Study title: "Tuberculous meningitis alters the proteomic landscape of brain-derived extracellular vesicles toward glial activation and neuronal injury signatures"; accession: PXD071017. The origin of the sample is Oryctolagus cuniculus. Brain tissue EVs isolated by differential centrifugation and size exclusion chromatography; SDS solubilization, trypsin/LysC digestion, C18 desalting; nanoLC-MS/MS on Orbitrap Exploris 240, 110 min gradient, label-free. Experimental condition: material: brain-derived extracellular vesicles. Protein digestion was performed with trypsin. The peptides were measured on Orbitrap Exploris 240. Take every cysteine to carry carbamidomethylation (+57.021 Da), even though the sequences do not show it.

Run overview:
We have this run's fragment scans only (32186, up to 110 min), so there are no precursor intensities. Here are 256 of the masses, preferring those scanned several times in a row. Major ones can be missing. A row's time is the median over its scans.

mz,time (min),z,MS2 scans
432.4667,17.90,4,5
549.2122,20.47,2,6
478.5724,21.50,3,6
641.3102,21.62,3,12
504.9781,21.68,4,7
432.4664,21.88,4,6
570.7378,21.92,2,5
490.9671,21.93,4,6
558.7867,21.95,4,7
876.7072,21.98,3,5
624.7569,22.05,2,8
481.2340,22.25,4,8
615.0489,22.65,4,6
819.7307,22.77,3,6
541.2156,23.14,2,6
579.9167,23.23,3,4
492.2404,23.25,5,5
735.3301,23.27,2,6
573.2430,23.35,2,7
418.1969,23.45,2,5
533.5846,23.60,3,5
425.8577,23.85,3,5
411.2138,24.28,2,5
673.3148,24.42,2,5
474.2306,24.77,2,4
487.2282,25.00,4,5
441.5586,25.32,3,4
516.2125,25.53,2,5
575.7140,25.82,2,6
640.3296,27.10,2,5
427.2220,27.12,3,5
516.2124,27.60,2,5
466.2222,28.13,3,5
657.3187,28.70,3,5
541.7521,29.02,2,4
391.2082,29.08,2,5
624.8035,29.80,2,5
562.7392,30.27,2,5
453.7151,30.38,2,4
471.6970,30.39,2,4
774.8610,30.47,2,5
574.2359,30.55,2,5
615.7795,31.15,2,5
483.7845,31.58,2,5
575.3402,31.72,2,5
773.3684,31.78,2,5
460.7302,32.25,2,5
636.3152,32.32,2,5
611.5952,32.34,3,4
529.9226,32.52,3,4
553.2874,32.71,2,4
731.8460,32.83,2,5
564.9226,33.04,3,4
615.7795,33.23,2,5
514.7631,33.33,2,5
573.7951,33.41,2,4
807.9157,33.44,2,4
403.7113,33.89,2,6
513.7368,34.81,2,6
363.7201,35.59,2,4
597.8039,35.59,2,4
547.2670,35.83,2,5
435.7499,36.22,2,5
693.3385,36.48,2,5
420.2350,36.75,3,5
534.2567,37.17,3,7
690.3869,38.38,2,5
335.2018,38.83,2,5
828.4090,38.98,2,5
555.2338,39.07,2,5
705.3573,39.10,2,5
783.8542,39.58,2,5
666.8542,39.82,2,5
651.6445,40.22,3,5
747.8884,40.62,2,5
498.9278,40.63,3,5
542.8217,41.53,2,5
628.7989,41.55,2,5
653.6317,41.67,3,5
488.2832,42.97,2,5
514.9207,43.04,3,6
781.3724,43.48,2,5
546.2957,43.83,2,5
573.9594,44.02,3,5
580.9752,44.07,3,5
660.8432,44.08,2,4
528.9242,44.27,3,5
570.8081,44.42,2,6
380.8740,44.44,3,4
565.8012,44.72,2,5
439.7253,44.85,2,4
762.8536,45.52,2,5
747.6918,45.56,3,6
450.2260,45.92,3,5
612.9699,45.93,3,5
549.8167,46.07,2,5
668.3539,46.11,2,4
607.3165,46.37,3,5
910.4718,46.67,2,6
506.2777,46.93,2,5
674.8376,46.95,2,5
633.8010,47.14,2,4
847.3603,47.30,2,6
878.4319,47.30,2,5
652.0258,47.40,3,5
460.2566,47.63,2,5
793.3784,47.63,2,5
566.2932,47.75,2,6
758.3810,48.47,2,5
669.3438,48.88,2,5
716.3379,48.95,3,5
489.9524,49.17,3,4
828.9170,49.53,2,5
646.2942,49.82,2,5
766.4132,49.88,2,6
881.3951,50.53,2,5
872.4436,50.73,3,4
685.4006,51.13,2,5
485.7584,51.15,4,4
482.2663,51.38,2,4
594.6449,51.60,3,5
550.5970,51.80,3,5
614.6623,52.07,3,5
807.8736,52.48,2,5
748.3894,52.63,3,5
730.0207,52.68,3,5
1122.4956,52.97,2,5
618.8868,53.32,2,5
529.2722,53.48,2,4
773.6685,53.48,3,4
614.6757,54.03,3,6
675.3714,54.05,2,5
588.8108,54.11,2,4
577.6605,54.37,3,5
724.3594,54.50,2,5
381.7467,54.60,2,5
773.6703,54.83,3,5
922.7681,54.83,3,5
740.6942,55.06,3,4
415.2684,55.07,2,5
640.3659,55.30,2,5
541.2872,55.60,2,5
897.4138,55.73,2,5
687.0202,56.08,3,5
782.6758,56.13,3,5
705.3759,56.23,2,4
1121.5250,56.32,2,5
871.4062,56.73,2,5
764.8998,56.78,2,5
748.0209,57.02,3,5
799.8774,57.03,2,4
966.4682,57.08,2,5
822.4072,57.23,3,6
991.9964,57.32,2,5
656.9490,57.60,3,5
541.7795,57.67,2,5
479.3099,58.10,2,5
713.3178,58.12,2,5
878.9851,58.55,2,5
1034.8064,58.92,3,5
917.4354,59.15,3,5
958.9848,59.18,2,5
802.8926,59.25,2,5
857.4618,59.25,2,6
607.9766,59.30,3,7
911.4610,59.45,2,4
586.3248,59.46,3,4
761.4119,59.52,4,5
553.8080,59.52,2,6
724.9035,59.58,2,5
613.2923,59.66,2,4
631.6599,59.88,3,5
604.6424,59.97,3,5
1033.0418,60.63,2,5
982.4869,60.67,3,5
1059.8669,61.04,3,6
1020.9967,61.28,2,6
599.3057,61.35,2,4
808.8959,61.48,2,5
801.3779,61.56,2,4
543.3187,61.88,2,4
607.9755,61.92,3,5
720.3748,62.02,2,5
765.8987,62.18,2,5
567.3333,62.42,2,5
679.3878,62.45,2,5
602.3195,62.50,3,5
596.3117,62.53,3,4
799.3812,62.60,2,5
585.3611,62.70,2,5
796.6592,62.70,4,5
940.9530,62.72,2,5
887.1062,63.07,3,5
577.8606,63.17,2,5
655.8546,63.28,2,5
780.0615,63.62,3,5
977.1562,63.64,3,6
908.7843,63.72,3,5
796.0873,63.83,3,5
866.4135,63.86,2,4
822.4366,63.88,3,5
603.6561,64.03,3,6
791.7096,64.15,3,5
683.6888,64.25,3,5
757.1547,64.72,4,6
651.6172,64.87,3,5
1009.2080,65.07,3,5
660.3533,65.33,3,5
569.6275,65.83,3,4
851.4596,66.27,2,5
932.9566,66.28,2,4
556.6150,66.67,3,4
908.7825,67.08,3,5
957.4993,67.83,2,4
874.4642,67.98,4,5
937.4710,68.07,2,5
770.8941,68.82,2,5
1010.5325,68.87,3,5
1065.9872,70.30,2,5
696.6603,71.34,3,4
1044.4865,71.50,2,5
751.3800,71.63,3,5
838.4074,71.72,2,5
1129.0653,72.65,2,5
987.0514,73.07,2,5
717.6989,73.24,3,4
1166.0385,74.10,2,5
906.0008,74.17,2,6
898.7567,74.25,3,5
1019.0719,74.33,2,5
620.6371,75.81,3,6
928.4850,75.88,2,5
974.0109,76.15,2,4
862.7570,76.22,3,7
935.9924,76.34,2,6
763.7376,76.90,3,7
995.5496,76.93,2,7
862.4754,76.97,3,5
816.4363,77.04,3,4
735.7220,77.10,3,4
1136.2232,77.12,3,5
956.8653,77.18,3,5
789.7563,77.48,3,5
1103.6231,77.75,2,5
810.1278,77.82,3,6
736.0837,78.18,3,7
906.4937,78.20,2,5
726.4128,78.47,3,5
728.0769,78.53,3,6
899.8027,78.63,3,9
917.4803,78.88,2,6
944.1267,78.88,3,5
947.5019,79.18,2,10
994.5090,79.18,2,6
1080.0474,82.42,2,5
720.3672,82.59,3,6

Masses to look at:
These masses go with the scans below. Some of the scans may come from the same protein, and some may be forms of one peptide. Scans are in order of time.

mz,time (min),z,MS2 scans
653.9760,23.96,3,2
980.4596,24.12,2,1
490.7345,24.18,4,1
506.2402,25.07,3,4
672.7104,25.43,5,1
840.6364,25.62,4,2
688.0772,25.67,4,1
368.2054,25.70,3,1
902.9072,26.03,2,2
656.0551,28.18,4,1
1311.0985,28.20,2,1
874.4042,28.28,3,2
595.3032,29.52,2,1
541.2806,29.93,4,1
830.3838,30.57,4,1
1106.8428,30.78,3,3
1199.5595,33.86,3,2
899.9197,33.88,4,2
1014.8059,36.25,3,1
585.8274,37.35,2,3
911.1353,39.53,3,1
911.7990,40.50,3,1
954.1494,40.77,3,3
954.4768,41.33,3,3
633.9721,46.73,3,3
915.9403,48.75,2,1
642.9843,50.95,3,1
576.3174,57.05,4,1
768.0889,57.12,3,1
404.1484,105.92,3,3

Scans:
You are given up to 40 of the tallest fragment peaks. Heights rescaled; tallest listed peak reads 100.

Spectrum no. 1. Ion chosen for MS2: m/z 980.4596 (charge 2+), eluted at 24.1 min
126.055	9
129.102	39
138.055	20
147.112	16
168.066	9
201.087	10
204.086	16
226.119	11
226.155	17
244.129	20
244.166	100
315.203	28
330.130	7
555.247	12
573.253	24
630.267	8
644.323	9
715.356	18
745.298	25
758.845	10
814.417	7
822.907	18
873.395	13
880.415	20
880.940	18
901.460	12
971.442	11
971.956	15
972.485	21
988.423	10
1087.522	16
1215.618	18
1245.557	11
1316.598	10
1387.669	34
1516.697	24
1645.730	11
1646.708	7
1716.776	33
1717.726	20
Peaks accounted for: 147.112 y1 | 244.166 y2 | 315.203 y3 | 644.323 y6 | 715.356 y7 | 814.417 y8 | 901.460 y9 | 972.485 y10 | 1087.522 y11 | 1215.618 y12 | 1387.669 y14 | 822.907 y16++ | 880.415 y17++ | 201.087 b2 | 573.253 b5 | 630.267 b6 | 745.298 b7 | 873.395 b8 | 988.423 b9 | 1245.557 b12 | 1316.598 b13 | 1516.697 b15 | 758.845 b15++ | 1645.730 b16 | 1716.776 b17 | 129.102 y1-H2O | 226.155 y2-H2O | 555.247 b5-H2O | 971.442 parent-H2O++ | 971.956 parent-NH3++ | 244.129 int. DK | 330.130 int. AEE
Proposed peptides:
1. AEDKEGDKDASVAAEEAPK | 99%
Source protein: Brain abundant membrane attached signal protein 1 (BASP1, A0A5F9CFU9)

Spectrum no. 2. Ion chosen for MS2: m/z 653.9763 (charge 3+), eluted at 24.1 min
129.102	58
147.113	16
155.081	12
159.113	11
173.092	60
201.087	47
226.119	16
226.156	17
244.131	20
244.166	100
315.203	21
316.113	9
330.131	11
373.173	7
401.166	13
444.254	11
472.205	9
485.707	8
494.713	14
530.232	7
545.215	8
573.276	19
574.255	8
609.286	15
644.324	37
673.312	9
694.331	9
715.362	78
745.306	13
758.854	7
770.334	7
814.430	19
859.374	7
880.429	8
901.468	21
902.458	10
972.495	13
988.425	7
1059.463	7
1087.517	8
Same neutral mass as scan 1, at another charge and at about the same time. Shared peaks include scan 1's y3, y6, y7, y8, y9, y10, y11 and y17++.
Peaks accounted for: 147.113 y1 | 244.166 y2 | 315.203 y3 | 644.324 y6 | 715.362 y7 | 814.430 y8 | 901.468 y9 | 972.495 y10 | 1087.517 y11 | 880.429 y17++ | 201.087 b2 | 316.113 b3 | 745.306 b7 | 988.425 b9 | 494.713 b9++ | 1059.463 b10 | 530.232 b10++ | 694.331 b14++ | 758.854 b15++ | 129.102 y1-H2O | 226.156 y2-H2O | 485.707 b9-H2O++ | 173.092 a2 | 244.131 int. DK | 330.131 int. AEE | 373.173 int. EDK | 401.166 int. AAEE
Proposed peptides:
1. AEDKEGDKDASVAAEEAPK | 99%
Source protein: Brain abundant membrane attached signal protein 1 (BASP1, A0A5F9CFU9)

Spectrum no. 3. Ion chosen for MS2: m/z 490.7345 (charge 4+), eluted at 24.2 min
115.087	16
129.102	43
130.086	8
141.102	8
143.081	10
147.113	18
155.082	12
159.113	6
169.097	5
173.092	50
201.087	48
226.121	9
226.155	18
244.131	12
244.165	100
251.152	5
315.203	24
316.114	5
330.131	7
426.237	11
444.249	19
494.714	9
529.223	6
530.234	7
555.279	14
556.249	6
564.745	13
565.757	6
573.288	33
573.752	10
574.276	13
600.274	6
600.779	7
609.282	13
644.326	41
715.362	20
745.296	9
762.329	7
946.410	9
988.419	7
Same neutral mass as scan 2, at another charge and at about the same time. Shared peaks include scan 2's b9, b9++, b10++, y1, y2, y3, y6 and y7.
Peaks accounted for: 147.113 y1 | 244.165 y2 | 315.203 y3 | 444.249 y4 | 573.288 y5 | 644.326 y6 | 715.362 y7 | 201.087 b2 | 316.114 b3 | 745.296 b7 | 988.419 b9 | 494.714 b9++ | 530.234 b10++ | 573.752 b11++ | 129.102 y1-H2O | 130.086 y1-NH3 | 226.155 y2-H2O | 426.237 y4-H2O | 555.279 y5-H2O | 564.745 b11-H2O++ | 173.092 a2 | 115.087 int. AA-CO | 141.102 int. AP-CO | 143.081 int. AA | 169.097 int. AP | 244.131 int. DK | 330.131 int. AEE
Proposed peptides:
1. AEDKEGDKDASVAAEEAPK | 99%
Source protein: Brain abundant membrane attached signal protein 1 (BASP1, A0A5F9CFU9)

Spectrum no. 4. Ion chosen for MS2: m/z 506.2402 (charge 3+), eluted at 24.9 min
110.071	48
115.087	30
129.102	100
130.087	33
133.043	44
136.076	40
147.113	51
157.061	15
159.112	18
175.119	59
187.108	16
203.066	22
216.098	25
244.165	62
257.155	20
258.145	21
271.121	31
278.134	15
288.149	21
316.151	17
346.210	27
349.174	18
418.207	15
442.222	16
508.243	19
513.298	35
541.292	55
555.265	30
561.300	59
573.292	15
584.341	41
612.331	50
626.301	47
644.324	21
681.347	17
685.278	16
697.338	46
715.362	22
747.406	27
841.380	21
Relative to scan 1, the neutral mass is about 443.21 Da lighter. Shared peaks include scan 1's y1, y2, y6 and y7.
Peaks accounted for: 147.113 y1 | 244.165 y2 | 573.292 y5 | 644.324 y6 | 715.362 y7 | 129.102 y1-H2O | 130.087 y1-NH3 | 685.278 b7-H2O | 258.145 int. ASV
Proposed peptides:
1. EGDKDASVAAEEAPK | 90%
Source protein: Brain abundant membrane attached signal protein 1 (BASP1, A0A5F9CFU9)
Further peaks fit a co-eluting peptide: MRPGVACSVSQAQK/3 at m/z 506.92, with 288.149 b2 | 346.210 y3 | 442.222 b4 | 541.292 b5 | 561.300 y5 | 612.331 b6

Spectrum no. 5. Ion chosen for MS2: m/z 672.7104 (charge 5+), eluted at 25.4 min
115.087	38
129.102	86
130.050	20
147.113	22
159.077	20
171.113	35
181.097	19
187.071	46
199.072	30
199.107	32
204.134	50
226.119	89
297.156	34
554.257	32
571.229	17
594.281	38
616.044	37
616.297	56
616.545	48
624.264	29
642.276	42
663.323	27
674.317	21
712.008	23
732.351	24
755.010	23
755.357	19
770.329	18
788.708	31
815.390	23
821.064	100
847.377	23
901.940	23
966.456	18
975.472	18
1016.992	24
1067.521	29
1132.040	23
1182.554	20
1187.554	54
Peaks accounted for: 147.113 y1 | 204.134 y2 | 732.351 y7 | 847.377 y8 | 975.472 y9 | 1187.554 y11 | 594.281 y11++ | 901.940 y16++ | 966.456 y17++ | 1016.992 y18++ | 1067.521 y19++ | 712.008 y19+++ | 1132.040 y20++ | 1182.554 y21++ | 788.708 y21+++ | 821.064 y22+++ | 571.229 b5 | 642.276 b6 | 770.329 b8 | 129.102 y1-H2O | 199.072 b2-H2O | 624.264 b6-H2O | 159.077 int. GE-CO | 171.113 int. PT-CO | 181.097 int. PT-H2O | 187.071 int. GE | 199.107 int. PT | 226.119 int. PQ | 297.156 int. PQA | 554.257 int. PQAAGE
Proposed peptides:
1. ESEPQAAGEPTETTETKEEKPDKDAQEAEGK | 99%
Source protein: Brain abundant membrane attached signal protein 1 (BASP1, A0A5F9CFU9)

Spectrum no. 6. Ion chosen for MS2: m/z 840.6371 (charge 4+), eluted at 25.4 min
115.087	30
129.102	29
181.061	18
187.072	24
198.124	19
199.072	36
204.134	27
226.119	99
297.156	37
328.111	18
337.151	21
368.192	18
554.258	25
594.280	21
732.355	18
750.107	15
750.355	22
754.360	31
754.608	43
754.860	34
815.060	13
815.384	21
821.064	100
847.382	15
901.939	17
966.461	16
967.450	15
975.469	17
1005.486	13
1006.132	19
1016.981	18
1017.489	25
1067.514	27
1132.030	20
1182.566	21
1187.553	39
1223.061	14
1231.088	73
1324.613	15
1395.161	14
The same neutral mass as scan 5, in a different charge state and at about the same time. The peaks in common include scan 5's y11++, y16++, y17++, y18++, y19++, y20++, y21++ and y22+++.
Peaks accounted for: 204.134 y2 | 732.355 y7 | 847.382 y8 | 975.469 y9 | 1187.553 y11 | 594.280 y11++ | 901.939 y16++ | 966.461 y17++ | 1016.981 y18++ | 1067.514 y19++ | 1132.030 y20++ | 1182.566 y21++ | 1231.088 y22++ | 821.064 y22+++ | 1395.161 y26++ | 1005.486 y28+++ | 754.360 y28++++ | 129.102 y1-H2O | 199.072 b2-H2O | 328.111 b3-H2O | 187.072 int. GE | 198.124 int. PQ-CO | 226.119 int. PQ | 297.156 int. PQA | 368.192 int. PQAA | 554.258 int. PQAAGE | 754.608 y28++++ iso1 | 754.860 y28++++ iso2 | 1017.489 y18++ iso1
Proposed peptides:
1. ESEPQAAGEPTETTETKEEKPDKDAQEAEGK | 90%
Source protein: Brain abundant membrane attached signal protein 1 (BASP1, A0A5F9CFU9)

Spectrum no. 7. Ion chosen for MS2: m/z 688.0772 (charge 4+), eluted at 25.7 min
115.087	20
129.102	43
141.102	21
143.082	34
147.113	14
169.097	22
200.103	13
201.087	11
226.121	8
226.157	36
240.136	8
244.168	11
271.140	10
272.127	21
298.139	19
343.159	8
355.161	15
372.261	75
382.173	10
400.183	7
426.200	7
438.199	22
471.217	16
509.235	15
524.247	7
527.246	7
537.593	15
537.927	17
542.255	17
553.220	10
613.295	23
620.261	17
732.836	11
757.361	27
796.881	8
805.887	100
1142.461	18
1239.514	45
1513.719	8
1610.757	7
Peaks accounted for: 147.113 y1 | 372.261 y3 | 1513.719 y15 | 757.361 y15++ | 1610.757 y16 | 805.887 y16++ | 537.593 y16+++ | 143.082 b2 | 272.127 b3 | 343.159 b4 | 400.183 b5 | 471.217 b6 | 542.255 b7 | 613.295 b8 | 129.102 y1-H2O | 796.881 y16-H2O++ | 382.173 b5-H2O | 524.247 b7-H2O | 115.087 a2 | 141.102 int. AP-CO | 169.097 int. AP | 200.103 int. AGA | 201.087 int. AE | 226.157 int. PK | 240.136 int. AAP | 271.140 int. AGAA | 298.139 int. PAE | 355.161 int. PAEG | 438.199 int. PPAGD | 527.246 int. PAEGTA | 537.927 y16+++ iso1
Proposed peptides:
1. AAEAGAAAPAEGTAPPAGDDAGKEEGDPKK | 90%
Source protein: Brain abundant membrane attached signal protein 1 (BASP1, A0A5F9CFU9)

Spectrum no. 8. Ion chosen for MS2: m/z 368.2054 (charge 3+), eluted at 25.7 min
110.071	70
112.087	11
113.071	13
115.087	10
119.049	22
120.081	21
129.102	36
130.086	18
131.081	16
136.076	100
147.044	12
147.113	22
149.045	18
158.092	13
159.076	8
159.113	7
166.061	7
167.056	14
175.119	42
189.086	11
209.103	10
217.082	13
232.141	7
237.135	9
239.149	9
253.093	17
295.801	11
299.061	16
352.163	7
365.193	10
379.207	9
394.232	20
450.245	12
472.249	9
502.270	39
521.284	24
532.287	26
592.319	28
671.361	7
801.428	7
Peaks accounted for: 175.119 y1 | 532.287 y4 | 394.232 y6++ | 502.270 y8++ | 158.092 y1-NH3 | 671.361 y5-NH3 | 450.245 y7-NH3++ | 159.113 a2 | 472.249 int. SEVR | 112.087 immonium R-NH3 | 136.076 immonium Y
Proposed peptides:
1. VSEVRPPYR | 99%
Source protein: Purine-rich element-binding protein gamma (G1TK43)

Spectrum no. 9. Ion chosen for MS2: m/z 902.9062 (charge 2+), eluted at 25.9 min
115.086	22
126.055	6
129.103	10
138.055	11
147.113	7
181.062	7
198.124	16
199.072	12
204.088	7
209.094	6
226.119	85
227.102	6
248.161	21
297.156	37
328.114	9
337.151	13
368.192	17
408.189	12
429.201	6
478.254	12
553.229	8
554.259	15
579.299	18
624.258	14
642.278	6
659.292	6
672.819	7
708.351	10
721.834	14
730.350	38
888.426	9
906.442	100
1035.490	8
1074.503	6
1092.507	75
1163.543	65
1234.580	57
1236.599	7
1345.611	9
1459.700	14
Peaks accounted for: 147.113 y1 | 248.161 y2 | 478.254 y4 | 579.299 y5 | 906.442 y8 | 1035.490 y9 | 1092.507 y10 | 1163.543 y11 | 1234.580 y12 | 1459.700 y14 | 730.350 y14++ | 642.278 b6 | 129.103 y1-H2O | 888.426 y8-H2O | 1074.503 y10-H2O | 1345.611 y13-NH3 | 672.819 y13-H2O++ | 721.834 y14-NH3++ | 199.072 b2-H2O | 328.114 b3-H2O | 553.229 b5-H2O | 624.258 b6-H2O | 198.124 int. PQ-CO | 209.094 int. EP-H2O | 226.119 int. PQ | 227.102 int. EP | 297.156 int. PQA | 368.192 int. PQAA | 429.201 int. PTET | 554.259 int. PQAAGE | 659.292 int. PTETTE
Proposed peptides:
1. ESEPQAAGEPTETTETK | 99%
Source protein: Brain abundant membrane attached signal protein 1 (BASP1, A0A5F9CFU9)

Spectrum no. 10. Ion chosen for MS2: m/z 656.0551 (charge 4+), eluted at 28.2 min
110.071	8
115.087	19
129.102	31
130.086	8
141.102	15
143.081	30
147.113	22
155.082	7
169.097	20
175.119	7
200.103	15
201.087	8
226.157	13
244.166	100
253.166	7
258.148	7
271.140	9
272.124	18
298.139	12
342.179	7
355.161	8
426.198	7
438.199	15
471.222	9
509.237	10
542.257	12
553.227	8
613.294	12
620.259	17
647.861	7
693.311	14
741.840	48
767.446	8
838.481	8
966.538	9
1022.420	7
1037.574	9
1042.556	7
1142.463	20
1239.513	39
Compared with scan 7, this peptide measures about 128.09 Da lighter. Shared peaks include that scan's b2, b3, b6, b7, b8 and y1. Shifted by that mass, divided by the ion's charge: scan 7's y3 to 244.166 (y2 here), y15++ to 693.311 (y14++ here), y16++ to 741.840 (y15++ here).
Peaks accounted for: 147.113 y1 | 244.166 y2 | 693.311 y14++ | 741.840 y15++ | 143.081 b2 | 272.124 b3 | 471.222 b6 | 542.257 b7 | 613.294 b8 | 129.102 y1-H2O | 130.086 y1-NH3 | 226.157 y2-H2O | 115.087 a2 | 141.102 int. AP-CO | 169.097 int. AP | 200.103 int. AGA | 201.087 int. AE | 271.140 int. AGAA | 298.139 int. PAE | 355.161 int. PAEG | 438.199 int. PPAGD | 553.227 int. PPAGDD
Proposed peptides:
1. AAEAGAAAPAEGTAPPAGDDAGKEEGDPK | 90%
Source protein: Brain abundant membrane attached signal protein 1 (BASP1, A0A5F9CFU9)
Further peaks fit a co-eluting peptide: LRPESALAQAQK/2 at m/z 656.37, with 767.446 b7 | 838.481 b8 | 966.538 b9 | 1037.574 b10 | 1042.556 y10

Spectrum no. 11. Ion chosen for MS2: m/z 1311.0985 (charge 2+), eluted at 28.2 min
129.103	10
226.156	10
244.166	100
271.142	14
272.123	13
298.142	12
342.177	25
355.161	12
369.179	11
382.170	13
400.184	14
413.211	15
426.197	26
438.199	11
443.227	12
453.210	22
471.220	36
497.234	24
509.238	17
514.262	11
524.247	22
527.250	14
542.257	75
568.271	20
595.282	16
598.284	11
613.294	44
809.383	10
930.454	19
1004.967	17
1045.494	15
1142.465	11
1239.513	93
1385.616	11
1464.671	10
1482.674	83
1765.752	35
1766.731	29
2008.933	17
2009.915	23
Same neutral mass as scan 10, at another charge and at about the same time. The peaks in common include that scan's b3, b6, b7, b8 and y2.
Peaks accounted for: 244.166 y2 | 930.454 y9 | 1385.616 y14 | 1482.674 y15 | 2008.933 y21 | 1004.967 y21++ | 272.123 b3 | 400.184 b5 | 471.220 b6 | 542.257 b7 | 613.294 b8 | 129.103 y1-H2O | 226.156 y2-H2O | 527.250 y5-H2O | 1464.671 y15-H2O | 382.170 b5-H2O | 453.210 b6-H2O | 524.247 b7-H2O | 595.282 b8-H2O | 443.227 a6 | 514.262 a7 | 271.142 int. AGAA | 298.142 int. PAE | 355.161 int. PAEG | 369.179 int. APAE | 438.199 int. PPAGD
Proposed peptides:
1. AAEAGAAAPAEGTAPPAGDDAGKEEGDPK | 90%
Source protein: Brain abundant membrane attached signal protein 1 (BASP1, A0A5F9CFU9)

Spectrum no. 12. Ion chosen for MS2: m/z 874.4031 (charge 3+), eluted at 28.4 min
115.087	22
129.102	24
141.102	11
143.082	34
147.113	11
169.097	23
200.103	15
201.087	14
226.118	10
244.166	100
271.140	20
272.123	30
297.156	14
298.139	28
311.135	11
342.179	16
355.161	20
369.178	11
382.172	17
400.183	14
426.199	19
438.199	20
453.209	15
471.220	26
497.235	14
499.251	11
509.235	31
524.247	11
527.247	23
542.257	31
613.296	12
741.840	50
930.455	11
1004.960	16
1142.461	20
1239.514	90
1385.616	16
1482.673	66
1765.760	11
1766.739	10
The same neutral mass as scan 10, in a different charge state and at about the same time. Shared peaks include scan 10's b2, b3, b6, b7, b8, y1, y2 and y15++.
Peaks accounted for: 147.113 y1 | 244.166 y2 | 930.455 y9 | 1385.616 y14 | 1482.673 y15 | 741.840 y15++ | 1004.960 y21++ | 143.082 b2 | 272.123 b3 | 400.183 b5 | 471.220 b6 | 542.257 b7 | 613.296 b8 | 129.102 y1-H2O | 527.247 y5-H2O | 382.172 b5-H2O | 453.209 b6-H2O | 524.247 b7-H2O | 115.087 a2 | 141.102 int. AP-CO | 169.097 int. AP | 200.103 int. AGA | 201.087 int. AE | 226.118 int. PAG | 271.140 int. AGAA | 298.139 int. PAE | 355.161 int. PAEG | 369.178 int. APAE | 438.199 int. PPAGD
Proposed peptides:
1. AAEAGAAAPAEGTAPPAGDDAGKEEGDPK | 90%
Source protein: Brain abundant membrane attached signal protein 1 (BASP1, A0A5F9CFU9)

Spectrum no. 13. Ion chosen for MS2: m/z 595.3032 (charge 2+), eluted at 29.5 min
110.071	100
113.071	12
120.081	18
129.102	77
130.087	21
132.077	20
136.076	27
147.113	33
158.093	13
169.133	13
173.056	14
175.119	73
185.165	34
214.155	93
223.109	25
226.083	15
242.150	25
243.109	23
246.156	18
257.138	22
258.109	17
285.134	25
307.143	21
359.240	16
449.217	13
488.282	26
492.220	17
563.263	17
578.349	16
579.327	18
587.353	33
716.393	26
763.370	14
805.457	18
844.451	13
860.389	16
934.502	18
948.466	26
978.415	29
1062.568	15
Peaks accounted for: 147.113 y1 | 307.143 y2 | 449.217 y4 | 243.109 b2 | 129.102 y1-H2O | 130.087 y1-NH3 | 226.083 b2-NH3
Proposed peptides:
1. NQLQSVAAACK | 90%
Source protein: Ubiquitin protein ligase E3 component n-recognin 4 (UBR4, G1SCY3)
Further peaks fit a co-eluting peptide: DGGNQEVEIAR/2 at m/z 594.29, with 173.056 b2 | 175.119 y1 | 246.156 y2 | 359.240 y3 | 488.282 y4 | 587.353 y5 | 716.393 y6 | 844.451 y7

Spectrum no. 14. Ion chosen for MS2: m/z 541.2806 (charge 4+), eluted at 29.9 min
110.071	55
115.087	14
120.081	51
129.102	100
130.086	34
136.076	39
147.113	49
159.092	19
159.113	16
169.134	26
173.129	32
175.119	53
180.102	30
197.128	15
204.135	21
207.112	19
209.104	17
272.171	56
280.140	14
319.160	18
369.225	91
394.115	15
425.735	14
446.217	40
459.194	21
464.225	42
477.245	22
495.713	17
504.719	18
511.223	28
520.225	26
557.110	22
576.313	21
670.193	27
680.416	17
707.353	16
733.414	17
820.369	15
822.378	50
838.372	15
Peaks accounted for: 147.113 y1 | 680.416 y6 | 209.104 b2 | 280.140 b3 | 464.225 b5 | 129.102 y1-H2O | 130.086 y1-NH3 | 446.217 b5-H2O | 110.071 immonium H
Proposed peptides:
1. HAAPSPPVSVGSEEHPHSVLK | 90%
Source protein: Purine-rich element-binding protein gamma (G1TK43)

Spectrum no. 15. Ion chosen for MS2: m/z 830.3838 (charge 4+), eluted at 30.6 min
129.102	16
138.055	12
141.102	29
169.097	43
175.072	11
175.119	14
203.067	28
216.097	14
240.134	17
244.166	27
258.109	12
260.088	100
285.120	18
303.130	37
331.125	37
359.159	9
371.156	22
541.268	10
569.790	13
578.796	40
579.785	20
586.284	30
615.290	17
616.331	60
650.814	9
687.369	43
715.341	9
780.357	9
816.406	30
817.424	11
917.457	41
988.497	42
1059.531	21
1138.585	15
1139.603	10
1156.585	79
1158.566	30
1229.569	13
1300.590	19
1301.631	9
Peaks accounted for: 244.166 y2 | 616.331 y6 | 687.369 y7 | 816.406 y8 | 917.457 y9 | 988.497 y10 | 1059.531 y11 | 1156.585 y12 | 578.796 y12++ | 203.067 b2 | 260.088 b3 | 331.125 b4 | 129.102 y1-H2O | 1138.585 y12-H2O | 569.790 y12-H2O++ | 175.072 a2 | 303.130 a4 | 141.102 int. AP-CO | 169.097 int. AP | 216.097 int. SQ | 240.134 int. APA | 258.109 int. QE | 359.159 int. QET | 371.156 int. PASD | 586.284 int. PASDSK
Proposed peptides:
1. SDGAPASDSKPSSTEAAASSQETPAATEAPSSTPK | 90%
Source protein: Brain abundant membrane attached signal protein 1 (BASP1, A0A5F9CFU9)

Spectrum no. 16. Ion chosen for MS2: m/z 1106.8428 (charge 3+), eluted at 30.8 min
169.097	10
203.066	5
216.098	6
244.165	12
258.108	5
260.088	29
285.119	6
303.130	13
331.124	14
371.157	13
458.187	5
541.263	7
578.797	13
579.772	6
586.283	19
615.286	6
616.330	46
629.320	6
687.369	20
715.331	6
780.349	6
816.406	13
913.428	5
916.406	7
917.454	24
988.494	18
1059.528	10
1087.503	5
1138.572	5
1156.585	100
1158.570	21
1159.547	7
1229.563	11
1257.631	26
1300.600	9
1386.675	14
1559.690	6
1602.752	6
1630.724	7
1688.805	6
The same neutral mass as scan 15, in a different charge state and at about the same time. Recurring here: scan 15's y6, y7, y8, y9, y10, y11, y12 and y12++.
Peaks accounted for: 244.165 y2 | 616.330 y6 | 687.369 y7 | 816.406 y8 | 917.454 y9 | 988.494 y10 | 1059.528 y11 | 1156.585 y12 | 578.797 y12++ | 1257.631 y13 | 629.320 y13++ | 1386.675 y14 | 1688.805 y17 | 203.066 b2 | 260.088 b3 | 331.124 b4 | 916.406 b10 | 1559.690 b17 | 780.349 b17++ | 1630.724 b18 | 1138.572 y12-H2O | 303.130 a4 | 169.097 int. AP | 216.098 int. SQ | 258.108 int. QE | 371.157 int. PASD | 458.187 int. PASDS | 541.263 int. PAATEA | 586.283 int. PASDSK
Proposed peptides:
1. SDGAPASDSKPSSTEAAASSQETPAATEAPSSTPK | 90%
Source protein: Brain abundant membrane attached signal protein 1 (BASP1, A0A5F9CFU9)

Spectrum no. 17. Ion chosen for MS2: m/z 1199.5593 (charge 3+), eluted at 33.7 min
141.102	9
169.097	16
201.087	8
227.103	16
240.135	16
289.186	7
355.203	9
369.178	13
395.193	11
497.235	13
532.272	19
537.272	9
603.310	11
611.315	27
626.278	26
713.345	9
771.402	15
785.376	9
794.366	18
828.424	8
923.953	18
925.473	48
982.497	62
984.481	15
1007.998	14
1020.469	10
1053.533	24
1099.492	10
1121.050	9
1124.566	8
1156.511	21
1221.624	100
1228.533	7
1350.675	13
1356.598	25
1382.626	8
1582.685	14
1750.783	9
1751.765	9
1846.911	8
Peaks accounted for: 289.186 y3 | 532.272 y6 | 603.310 y7 | 771.402 y9 | 828.424 y10 | 925.473 y11 | 982.497 y12 | 1053.533 y13 | 1124.566 y14 | 1221.624 y15 | 611.315 y15++ | 1350.675 y16 | 1846.911 y21 | 923.953 y21++ | 1007.998 y23++ | 1121.050 y25++ | 201.087 b2 | 785.376 b7 | 1099.492 b11 | 1228.533 b12 | 1356.598 b13 | 1582.685 b15 | 1750.783 b17 | 537.272 b5-H2O | 141.102 int. PA-CO | 169.097 int. PA | 227.103 int. EP | 240.135 int. APA | 369.178 int. PAAE | 395.193 int. PEPA | 497.235 int. PAAEQ | 626.278 int. PAAEQE
Proposed peptides:
1. AEPEKTEGAADEQPEPAPAAEQEPAAGPGPAAGGEAAK | 99%
Source protein: Brain abundant membrane attached signal protein 1 (BASP1, A0A5F9CFU9)

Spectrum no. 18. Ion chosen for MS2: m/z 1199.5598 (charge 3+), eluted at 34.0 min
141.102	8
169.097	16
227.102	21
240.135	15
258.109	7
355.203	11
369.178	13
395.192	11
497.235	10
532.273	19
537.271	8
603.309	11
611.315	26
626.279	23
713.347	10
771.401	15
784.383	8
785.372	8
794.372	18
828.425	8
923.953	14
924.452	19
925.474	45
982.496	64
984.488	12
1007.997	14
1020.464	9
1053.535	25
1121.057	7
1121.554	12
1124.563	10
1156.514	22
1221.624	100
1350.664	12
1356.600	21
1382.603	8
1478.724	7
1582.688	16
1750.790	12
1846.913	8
The same precursor as scan 17 and at about the same time. Recurring here: that scan's y14, y15, y15++, y16, y21, y21++, y23++ and y25++.
Peaks accounted for: 532.273 y6 | 603.309 y7 | 771.401 y9 | 828.425 y10 | 925.474 y11 | 982.496 y12 | 1053.535 y13 | 1124.563 y14 | 1221.624 y15 | 611.315 y15++ | 1350.664 y16 | 1478.724 y17 | 1846.913 y21 | 923.953 y21++ | 1007.997 y23++ | 1121.057 y25++ | 785.372 b7 | 1356.600 b13 | 1582.688 b15 | 1750.790 b17 | 537.271 b5-H2O | 141.102 int. PA-CO | 169.097 int. PA | 227.102 int. EP | 240.135 int. APA | 258.109 int. EQ | 369.178 int. PAAE | 395.192 int. PEPA | 497.235 int. PAAEQ | 626.279 int. PAAEQE | 924.452 y21++ iso1 | 1121.554 y25++ iso1
Proposed peptides:
1. AEPEKTEGAADEQPEPAPAAEQEPAAGPGPAAGGEAAK | 90%
Source protein: Brain abundant membrane attached signal protein 1 (BASP1, A0A5F9CFU9)

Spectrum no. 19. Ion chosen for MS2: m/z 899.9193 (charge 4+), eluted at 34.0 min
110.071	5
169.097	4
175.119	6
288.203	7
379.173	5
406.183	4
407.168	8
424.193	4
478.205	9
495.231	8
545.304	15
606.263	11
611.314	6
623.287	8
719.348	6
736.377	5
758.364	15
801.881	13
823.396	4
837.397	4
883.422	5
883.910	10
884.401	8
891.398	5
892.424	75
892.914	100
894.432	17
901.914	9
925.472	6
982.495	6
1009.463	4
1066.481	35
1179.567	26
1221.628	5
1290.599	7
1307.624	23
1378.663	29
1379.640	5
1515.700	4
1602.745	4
The same neutral mass as scan 17, at another charge and at about the same time. Recurring here: scan 17's y11, y12, y15 and y15++.
Peaks accounted for: 925.472 y11 | 982.495 y12 | 1221.628 y15 | 611.314 y15++ | 606.263 b12-NH3++
Proposed peptides:
1. AEPEKTEGAADEQPEPAPAAEQEPAAGPGPAAGGEAAK | 60%
Source protein: Brain abundant membrane attached signal protein 1 (BASP1, A0A5F9CFU9), if the peptide is right

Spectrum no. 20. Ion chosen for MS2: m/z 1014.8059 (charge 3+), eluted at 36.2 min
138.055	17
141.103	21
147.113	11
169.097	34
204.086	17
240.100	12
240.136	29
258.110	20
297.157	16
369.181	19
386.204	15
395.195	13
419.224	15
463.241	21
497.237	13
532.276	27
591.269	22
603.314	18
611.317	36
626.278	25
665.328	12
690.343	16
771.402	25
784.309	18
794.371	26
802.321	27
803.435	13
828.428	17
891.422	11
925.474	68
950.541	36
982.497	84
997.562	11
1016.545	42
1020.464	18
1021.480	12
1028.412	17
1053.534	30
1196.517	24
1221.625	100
Compared with scan 17, this peptide measures about 554.26 Da lighter. The peaks in common include scan 17's y7, y9, y10, y11, y12, y13, y15 and y15++. Moved by the same mass: scan 17's b13 to 802.321 (b8 here), b15 to 1028.412 (b10 here), b17 to 1196.517 (b12 here).
Peaks accounted for: 147.113 y1 | 532.276 y6 | 603.314 y7 | 771.402 y9 | 386.204 y9++ | 828.428 y10 | 925.474 y11 | 463.241 y11++ | 982.497 y12 | 1053.534 y13 | 1221.625 y15 | 611.317 y15++ | 802.321 b8 | 1028.412 b10 | 1196.517 b12 | 784.309 b8-H2O | 141.103 int. PA-CO | 169.097 int. PA | 240.100 int. EQ-H2O | 240.136 int. APA | 258.110 int. EQ | 297.157 int. PAAG | 395.195 int. PEPA | 497.237 int. PAAEQ | 626.278 int. PAAEQE
Proposed peptides:
1. TEGAADEQPEPAPAAEQEPAAGPGPAAGGEAAK | 90%
Source protein: Brain abundant membrane attached signal protein 1 (BASP1, A0A5F9CFU9)

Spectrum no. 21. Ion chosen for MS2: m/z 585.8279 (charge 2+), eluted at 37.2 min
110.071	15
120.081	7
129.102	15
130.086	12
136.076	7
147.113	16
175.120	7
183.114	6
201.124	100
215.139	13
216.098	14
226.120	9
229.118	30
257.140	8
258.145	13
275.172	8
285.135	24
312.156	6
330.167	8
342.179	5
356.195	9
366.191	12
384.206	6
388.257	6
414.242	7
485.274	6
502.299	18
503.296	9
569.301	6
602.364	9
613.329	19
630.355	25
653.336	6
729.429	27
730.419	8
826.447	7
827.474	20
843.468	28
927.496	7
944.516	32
Peaks accounted for: 175.120 y1 | 503.296 y5 | 602.364 y6 | 730.419 y7 | 827.474 y8 | 414.242 y8++ | 215.139 a2
Proposed peptides:
1. ELTPQVVSAAR | 90%
Source protein: Vinculin (VCL, A0A5F9D1N8)

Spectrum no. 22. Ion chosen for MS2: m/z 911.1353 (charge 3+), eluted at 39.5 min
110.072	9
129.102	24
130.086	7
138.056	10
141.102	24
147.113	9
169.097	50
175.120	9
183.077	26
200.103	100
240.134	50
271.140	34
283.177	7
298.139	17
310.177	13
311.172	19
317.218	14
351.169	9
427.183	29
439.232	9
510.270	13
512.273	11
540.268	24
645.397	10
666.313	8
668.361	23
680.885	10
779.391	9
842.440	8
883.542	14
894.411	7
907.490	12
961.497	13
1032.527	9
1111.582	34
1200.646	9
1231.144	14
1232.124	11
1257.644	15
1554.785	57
Peaks accounted for: 147.113 y1 | 317.218 y3 | 645.397 y6 | 961.497 y9 | 1032.527 y10 | 1257.644 y13 | 1554.785 y16 | 1111.582 y22++ | 1231.144 y25++ | 200.103 b2 | 271.140 b3 | 439.232 b5 | 510.270 b6 | 129.102 y1-H2O | 130.086 y1-NH3 | 183.077 b2-NH3 | 351.169 b4-NH3 | 141.102 int. AP-CO | 169.097 int. AP | 240.134 int. APA | 298.139 int. PAE | 311.172 int. APAA | 427.183 int. PAEE | 540.268 int. PAEEL | 668.361 int. PAEELK
Proposed peptides:
1. AQAPAAPAEELKPAEGPAANSDQTVAVK | 90%
Source protein: Brain abundant membrane attached signal protein 1 (BASP1, A0A5F9CFU9)

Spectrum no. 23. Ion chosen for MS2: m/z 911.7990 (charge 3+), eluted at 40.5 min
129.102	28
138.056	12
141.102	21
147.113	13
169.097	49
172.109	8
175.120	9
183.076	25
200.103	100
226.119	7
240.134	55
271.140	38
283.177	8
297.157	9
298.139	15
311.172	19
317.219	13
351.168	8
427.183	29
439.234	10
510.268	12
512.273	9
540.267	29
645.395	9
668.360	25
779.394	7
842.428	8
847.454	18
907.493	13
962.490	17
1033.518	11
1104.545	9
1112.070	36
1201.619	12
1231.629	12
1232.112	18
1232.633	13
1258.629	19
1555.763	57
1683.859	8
Peaks accounted for: 147.113 y1 | 317.219 y3 | 645.395 y6 | 847.454 y8 | 962.490 y9 | 1033.518 y10 | 1201.619 y12 | 1258.629 y13 | 1555.763 y16 | 1683.859 y17 | 842.428 y17++ | 1112.070 y22++ | 1231.629 y25++ | 200.103 b2 | 271.140 b3 | 439.234 b5 | 510.268 b6 | 129.102 y1-H2O | 183.076 b2-NH3 | 351.168 b4-NH3 | 172.109 a2 | 141.102 int. AP-CO | 169.097 int. AP | 226.119 int. GPA | 240.134 int. APA | 297.157 int. QAP | 298.139 int. PAE | 311.172 int. APAA | 427.183 int. PAEE | 540.267 int. PAEEL | 668.360 int. PAEELK
Proposed peptides:
1. AQAPAAPAEELKPAEGPAAN[Deamidated]SDQTVAVK as its M+1 isotope | 90%
Source protein: Brain abundant membrane attached signal protein 1 (BASP1, A0A5F9CFU9)

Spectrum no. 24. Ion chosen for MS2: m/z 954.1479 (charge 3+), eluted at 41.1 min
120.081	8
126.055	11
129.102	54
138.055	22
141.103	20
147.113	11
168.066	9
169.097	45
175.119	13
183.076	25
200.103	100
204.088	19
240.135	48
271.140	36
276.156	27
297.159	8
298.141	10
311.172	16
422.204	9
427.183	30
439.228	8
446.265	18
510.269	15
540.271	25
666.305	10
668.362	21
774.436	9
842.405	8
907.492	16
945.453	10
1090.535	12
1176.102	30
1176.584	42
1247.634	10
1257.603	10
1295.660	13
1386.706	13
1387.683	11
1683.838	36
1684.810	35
Against scan 22, the neutral mass is about 129.04 Da heavier. Recurring here: that scan's b2, b3, b5 and b6. Shifted by that mass: scan 22's y1 to 276.156 (y2 here), y3 to 446.265 (y4 here), y6 to 774.436 (y7 here), y9 to 1090.535 (y10 here), y13 to 1386.706 (y14 here).
Peaks accounted for: 276.156 y2 | 446.265 y4 | 774.436 y7 | 1090.535 y10 | 1386.706 y14 | 1683.838 y17 | 842.405 y17++ | 1176.102 y23++ | 1295.660 y26++ | 200.103 b2 | 271.140 b3 | 439.228 b5 | 510.269 b6 | 183.076 b2-NH3 | 422.204 b5-NH3 | 141.103 int. AP-CO | 169.097 int. AP | 240.135 int. APA | 297.159 int. QAP | 298.141 int. PAE | 311.172 int. APAA | 427.183 int. PAEE | 540.271 int. PAEEL | 668.362 int. PAEELK
Proposed peptides:
1. AQAPAAPAEELKPAEGPAANSDQTVAVKE | 90%
Source protein: Brain abundant membrane attached signal protein 1 (BASP1, A0A5F9CFU9)

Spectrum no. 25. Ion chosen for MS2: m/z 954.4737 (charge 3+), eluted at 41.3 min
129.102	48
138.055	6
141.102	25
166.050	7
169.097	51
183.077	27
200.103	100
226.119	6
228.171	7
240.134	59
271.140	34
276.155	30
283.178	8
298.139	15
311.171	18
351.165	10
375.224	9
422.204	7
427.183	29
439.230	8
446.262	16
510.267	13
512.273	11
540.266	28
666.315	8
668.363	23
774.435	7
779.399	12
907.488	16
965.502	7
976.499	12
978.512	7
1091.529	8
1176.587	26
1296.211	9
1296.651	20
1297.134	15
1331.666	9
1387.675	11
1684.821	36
Compared with scan 24, the neutral mass is about 0.98 Da heavier. The peaks in common include scan 24's b2, b3, b5, b6, y2, y4 and y7. Shifted by that mass, divided by the ion's charge: that scan's y10 to 1091.529, y14 to 1387.675, y17 to 1684.821, y23++ to 1176.587.
Peaks accounted for: 276.155 y2 | 375.224 y3 | 446.262 y4 | 774.435 y7 | 976.499 y9 | 1091.529 y10 | 1387.675 y14 | 1684.821 y17 | 1176.587 y23++ | 1331.666 y27++ | 200.103 b2 | 271.140 b3 | 439.230 b5 | 510.267 b6 | 183.077 b2-NH3 | 351.165 b4-NH3 | 422.204 b5-NH3 | 141.102 int. AP-CO | 169.097 int. AP | 226.119 int. GPA | 228.171 int. VK | 240.134 int. APA | 298.139 int. PAE | 311.171 int. APAA | 427.183 int. PAEE | 540.266 int. PAEEL | 668.363 int. PAEELK
Proposed peptides:
1. AQAPAAPAEELKPAEGPAAN[Deamidated]SDQTVAVKE | 90%
Source protein: Brain abundant membrane attached signal protein 1 (BASP1, A0A5F9CFU9)

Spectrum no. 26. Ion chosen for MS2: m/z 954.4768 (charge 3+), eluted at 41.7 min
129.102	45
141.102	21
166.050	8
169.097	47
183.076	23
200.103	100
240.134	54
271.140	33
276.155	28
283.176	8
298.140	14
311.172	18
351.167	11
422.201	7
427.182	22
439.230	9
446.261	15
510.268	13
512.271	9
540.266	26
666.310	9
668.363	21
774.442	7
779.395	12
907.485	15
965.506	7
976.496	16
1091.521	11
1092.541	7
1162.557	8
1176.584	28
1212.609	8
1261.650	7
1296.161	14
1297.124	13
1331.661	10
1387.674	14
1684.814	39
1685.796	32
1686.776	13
Same precursor as scan 25 and at about the same time. Shared peaks include scan 25's y4, y7, y9, y10, y14, y17, y23++ and y27++.
Peaks accounted for: 276.155 y2 | 446.261 y4 | 774.442 y7 | 976.496 y9 | 1091.521 y10 | 1162.557 y11 | 1387.674 y14 | 1684.814 y17 | 1092.541 y21++ | 1176.584 y23++ | 1331.661 y27++ | 200.103 b2 | 271.140 b3 | 439.230 b5 | 510.268 b6 | 183.076 b2-NH3 | 351.167 b4-NH3 | 422.201 b5-NH3 | 141.102 int. AP-CO | 169.097 int. AP | 240.134 int. APA | 298.140 int. PAE | 311.172 int. APAA | 427.182 int. PAEE | 540.266 int. PAEEL | 668.363 int. PAEELK
Proposed peptides:
1. AQAPAAPAEELKPAEGPAAN[Deamidated]SDQTVAVKE | 90%
Source protein: Brain abundant membrane attached signal protein 1 (BASP1, A0A5F9CFU9)

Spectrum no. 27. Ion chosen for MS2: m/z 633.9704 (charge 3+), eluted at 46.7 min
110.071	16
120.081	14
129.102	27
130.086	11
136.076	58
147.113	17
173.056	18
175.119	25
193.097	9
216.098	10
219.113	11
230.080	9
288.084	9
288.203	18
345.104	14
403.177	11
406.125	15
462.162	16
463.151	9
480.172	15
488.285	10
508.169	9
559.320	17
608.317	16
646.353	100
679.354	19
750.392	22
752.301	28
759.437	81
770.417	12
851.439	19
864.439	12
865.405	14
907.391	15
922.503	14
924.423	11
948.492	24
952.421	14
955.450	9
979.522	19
Peaks accounted for: 175.119 y1 | 288.203 y2 | 864.439 y14++ | 173.056 b2 | 288.084 b3 | 120.081 immonium F | 136.076 immonium Y
Proposed peptides:
1. DGDITYCELNARFGLR | 55%
Source protein: Neurexin 2 (NRXN2, G1SXI6), if the peptide is right

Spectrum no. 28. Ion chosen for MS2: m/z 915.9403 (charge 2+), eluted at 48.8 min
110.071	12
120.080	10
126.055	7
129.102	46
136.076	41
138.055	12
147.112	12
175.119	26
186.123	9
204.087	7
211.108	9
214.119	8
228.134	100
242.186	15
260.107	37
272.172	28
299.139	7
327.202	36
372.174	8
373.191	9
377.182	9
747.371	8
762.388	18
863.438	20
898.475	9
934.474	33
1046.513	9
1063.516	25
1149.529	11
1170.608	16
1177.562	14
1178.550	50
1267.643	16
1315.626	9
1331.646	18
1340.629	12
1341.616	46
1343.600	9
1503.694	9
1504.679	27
Peaks accounted for: nothing assigned
Proposed peptides: unknown
Part of the spectrum fits: INVYYNEATGGNYVPR/2 at m/z 915.44, with 175.119 y1 | 228.134 b2 | 272.172 y2 | 327.202 b3 | 762.388 y7 | 863.438 y8 | 934.474 y9 | 1063.516 y10 | 1177.562 y11 | 1340.629 y12 | 1503.694 y13

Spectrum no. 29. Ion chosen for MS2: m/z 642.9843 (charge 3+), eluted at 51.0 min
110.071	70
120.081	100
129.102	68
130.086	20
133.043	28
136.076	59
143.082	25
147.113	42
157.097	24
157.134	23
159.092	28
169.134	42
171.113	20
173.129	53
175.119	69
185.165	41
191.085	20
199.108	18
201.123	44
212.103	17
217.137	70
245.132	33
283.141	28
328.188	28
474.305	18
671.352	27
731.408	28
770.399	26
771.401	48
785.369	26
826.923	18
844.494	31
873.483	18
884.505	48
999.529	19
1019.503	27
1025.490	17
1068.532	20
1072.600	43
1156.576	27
Peaks accounted for: 175.119 y1 | 474.305 y4 | 1019.503 y9 | 785.369 y14++ | 245.132 b2 | 217.137 a2 | 283.141 int. PNA | 110.071 immonium H
Proposed peptides:
1. IMLPNAMHTEAEDVSLR | 90%
Source protein: Neurexin 2 (NRXN2, G1SXI6)

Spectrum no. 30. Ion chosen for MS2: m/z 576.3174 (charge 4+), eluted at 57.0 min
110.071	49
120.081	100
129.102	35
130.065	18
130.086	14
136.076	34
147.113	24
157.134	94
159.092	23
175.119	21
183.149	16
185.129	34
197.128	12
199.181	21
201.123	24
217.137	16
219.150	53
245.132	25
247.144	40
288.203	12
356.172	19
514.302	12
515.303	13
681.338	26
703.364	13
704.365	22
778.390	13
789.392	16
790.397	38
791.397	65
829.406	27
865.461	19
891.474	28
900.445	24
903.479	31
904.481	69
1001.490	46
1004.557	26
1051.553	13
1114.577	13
Peaks accounted for: 147.113 y1 | 829.406 y7 | 900.445 y8 | 1001.490 y9 | 1114.577 y10 | 185.129 b2 | 865.461 b8 | 129.102 y1-H2O | 130.086 y1-NH3 | 157.134 a2 | 356.172 int. AFH | 110.071 immonium H | 120.081 immonium F
Proposed peptides:
1. ALAFHPVEPILITASEDHTLK | 90%
Source protein: Striatin (STRN, G1SSP0)

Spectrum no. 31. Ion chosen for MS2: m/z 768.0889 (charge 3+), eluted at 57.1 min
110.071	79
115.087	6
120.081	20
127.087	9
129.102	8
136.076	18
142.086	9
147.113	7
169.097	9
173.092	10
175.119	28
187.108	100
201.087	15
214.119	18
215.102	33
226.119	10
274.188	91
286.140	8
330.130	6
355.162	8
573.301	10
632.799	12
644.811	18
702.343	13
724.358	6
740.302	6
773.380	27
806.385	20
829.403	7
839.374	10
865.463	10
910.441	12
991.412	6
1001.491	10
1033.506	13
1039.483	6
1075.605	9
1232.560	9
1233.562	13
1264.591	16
Same neutral mass as scan 30, in a different charge state and at about the same time. Shared peaks include that scan's b8, y1, y7 and y9.
Peaks accounted for: 147.113 y1 | 829.403 y7 | 1001.491 y9 | 865.463 b8 | 1075.605 b10 | 129.102 y1-H2O | 724.358 y6-H2O | 110.071 immonium H | 120.081 immonium F
Proposed peptides:
1. ALAFHPVEPILITASEDHTLK | 90%
Source protein: Striatin (STRN, G1SSP0)

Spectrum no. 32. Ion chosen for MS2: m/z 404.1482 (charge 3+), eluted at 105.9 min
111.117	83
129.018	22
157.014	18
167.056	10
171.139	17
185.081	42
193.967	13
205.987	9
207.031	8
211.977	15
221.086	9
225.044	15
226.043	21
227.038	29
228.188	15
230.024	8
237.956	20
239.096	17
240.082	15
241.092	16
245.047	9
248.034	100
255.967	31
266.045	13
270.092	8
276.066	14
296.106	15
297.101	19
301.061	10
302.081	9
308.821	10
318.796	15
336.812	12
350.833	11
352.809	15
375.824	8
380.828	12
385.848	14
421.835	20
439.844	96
Peaks accounted for: nothing assigned
Proposed peptides: no peptide assigned

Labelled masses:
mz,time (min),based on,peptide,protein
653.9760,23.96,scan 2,AEDKEGDKDASVAAEEAPK,BASP1
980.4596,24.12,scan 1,AEDKEGDKDASVAAEEAPK,BASP1
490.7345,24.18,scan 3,AEDKEGDKDASVAAEEAPK,BASP1
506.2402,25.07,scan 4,EGDKDASVAAEEAPK,BASP1
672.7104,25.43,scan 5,ESEPQAAGEPTETTETKEEKPDKDAQEAEGK,BASP1
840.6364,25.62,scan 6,ESEPQAAGEPTETTETKEEKPDKDAQEAEGK,BASP1
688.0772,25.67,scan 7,AAEAGAAAPAEGTAPPAGDDAGKEEGDPKK,BASP1
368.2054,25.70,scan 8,VSEVRPPYR,Purine-rich element-binding protein gamma (G1TK43)
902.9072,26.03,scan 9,ESEPQAAGEPTETTETK,BASP1
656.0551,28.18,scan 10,AAEAGAAAPAEGTAPPAGDDAGKEEGDPK,BASP1
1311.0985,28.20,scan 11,AAEAGAAAPAEGTAPPAGDDAGKEEGDPK,BASP1
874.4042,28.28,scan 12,AAEAGAAAPAEGTAPPAGDDAGKEEGDPK,BASP1
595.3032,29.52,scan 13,NQLQSVAAACK,UBR4
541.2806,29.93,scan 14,HAAPSPPVSVGSEEHPHSVLK,Purine-rich element-binding protein gamma (G1TK43)
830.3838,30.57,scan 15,SDGAPASDSKPSSTEAAASSQETPAATEAPSSTPK,BASP1
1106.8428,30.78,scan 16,SDGAPASDSKPSSTEAAASSQETPAATEAPSSTPK,BASP1
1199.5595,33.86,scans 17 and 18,AEPEKTEGAADEQPEPAPAAEQEPAAGPGPAAGGEAAK,BASP1
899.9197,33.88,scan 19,AEPEKTEGAADEQPEPAPAAEQEPAAGPGPAAGGEAAK (uncertain),"BASP1, if the peptide is right"
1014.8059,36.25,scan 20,TEGAADEQPEPAPAAEQEPAAGPGPAAGGEAAK,BASP1
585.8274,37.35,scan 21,ELTPQVVSAAR,VCL
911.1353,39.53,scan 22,AQAPAAPAEELKPAEGPAANSDQTVAVK,BASP1
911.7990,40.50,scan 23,AQAPAAPAEELKPAEGPAAN[Deamidated]SDQTVAVK as its M+1 isotope,BASP1
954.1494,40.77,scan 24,AQAPAAPAEELKPAEGPAANSDQTVAVKE,BASP1
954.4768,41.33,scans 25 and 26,AQAPAAPAEELKPAEGPAAN[Deamidated]SDQTVAVKE,BASP1
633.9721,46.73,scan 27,DGDITYCELNARFGLR (uncertain),"NRXN2, if the peptide is right"
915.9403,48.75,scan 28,no label,-
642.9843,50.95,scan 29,IMLPNAMHTEAEDVSLR,NRXN2
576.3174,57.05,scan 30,ALAFHPVEPILITASEDHTLK,STRN
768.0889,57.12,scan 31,ALAFHPVEPILITASEDHTLK,STRN
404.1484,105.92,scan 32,no label,-

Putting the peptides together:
- Scans 1, 2, 3, 4, 5, 6, 7, 9, 10, 11, 12, 15, 16, 17, 18, 20, 22, 23, 24, 25 and 26: 11 peptides of Brain abundant membrane attached signal protein 1 (BASP1, A0A5F9CFU9). These scans cover residues 58-175 and 189-252 of its 252 residues. Scan 19 may belong here too.
- Scans 8 and 14: 2 peptides of Purine-rich element-binding protein gamma (G1TK43). These scans cover residues 144-164 and 281-289 of its 339 residues.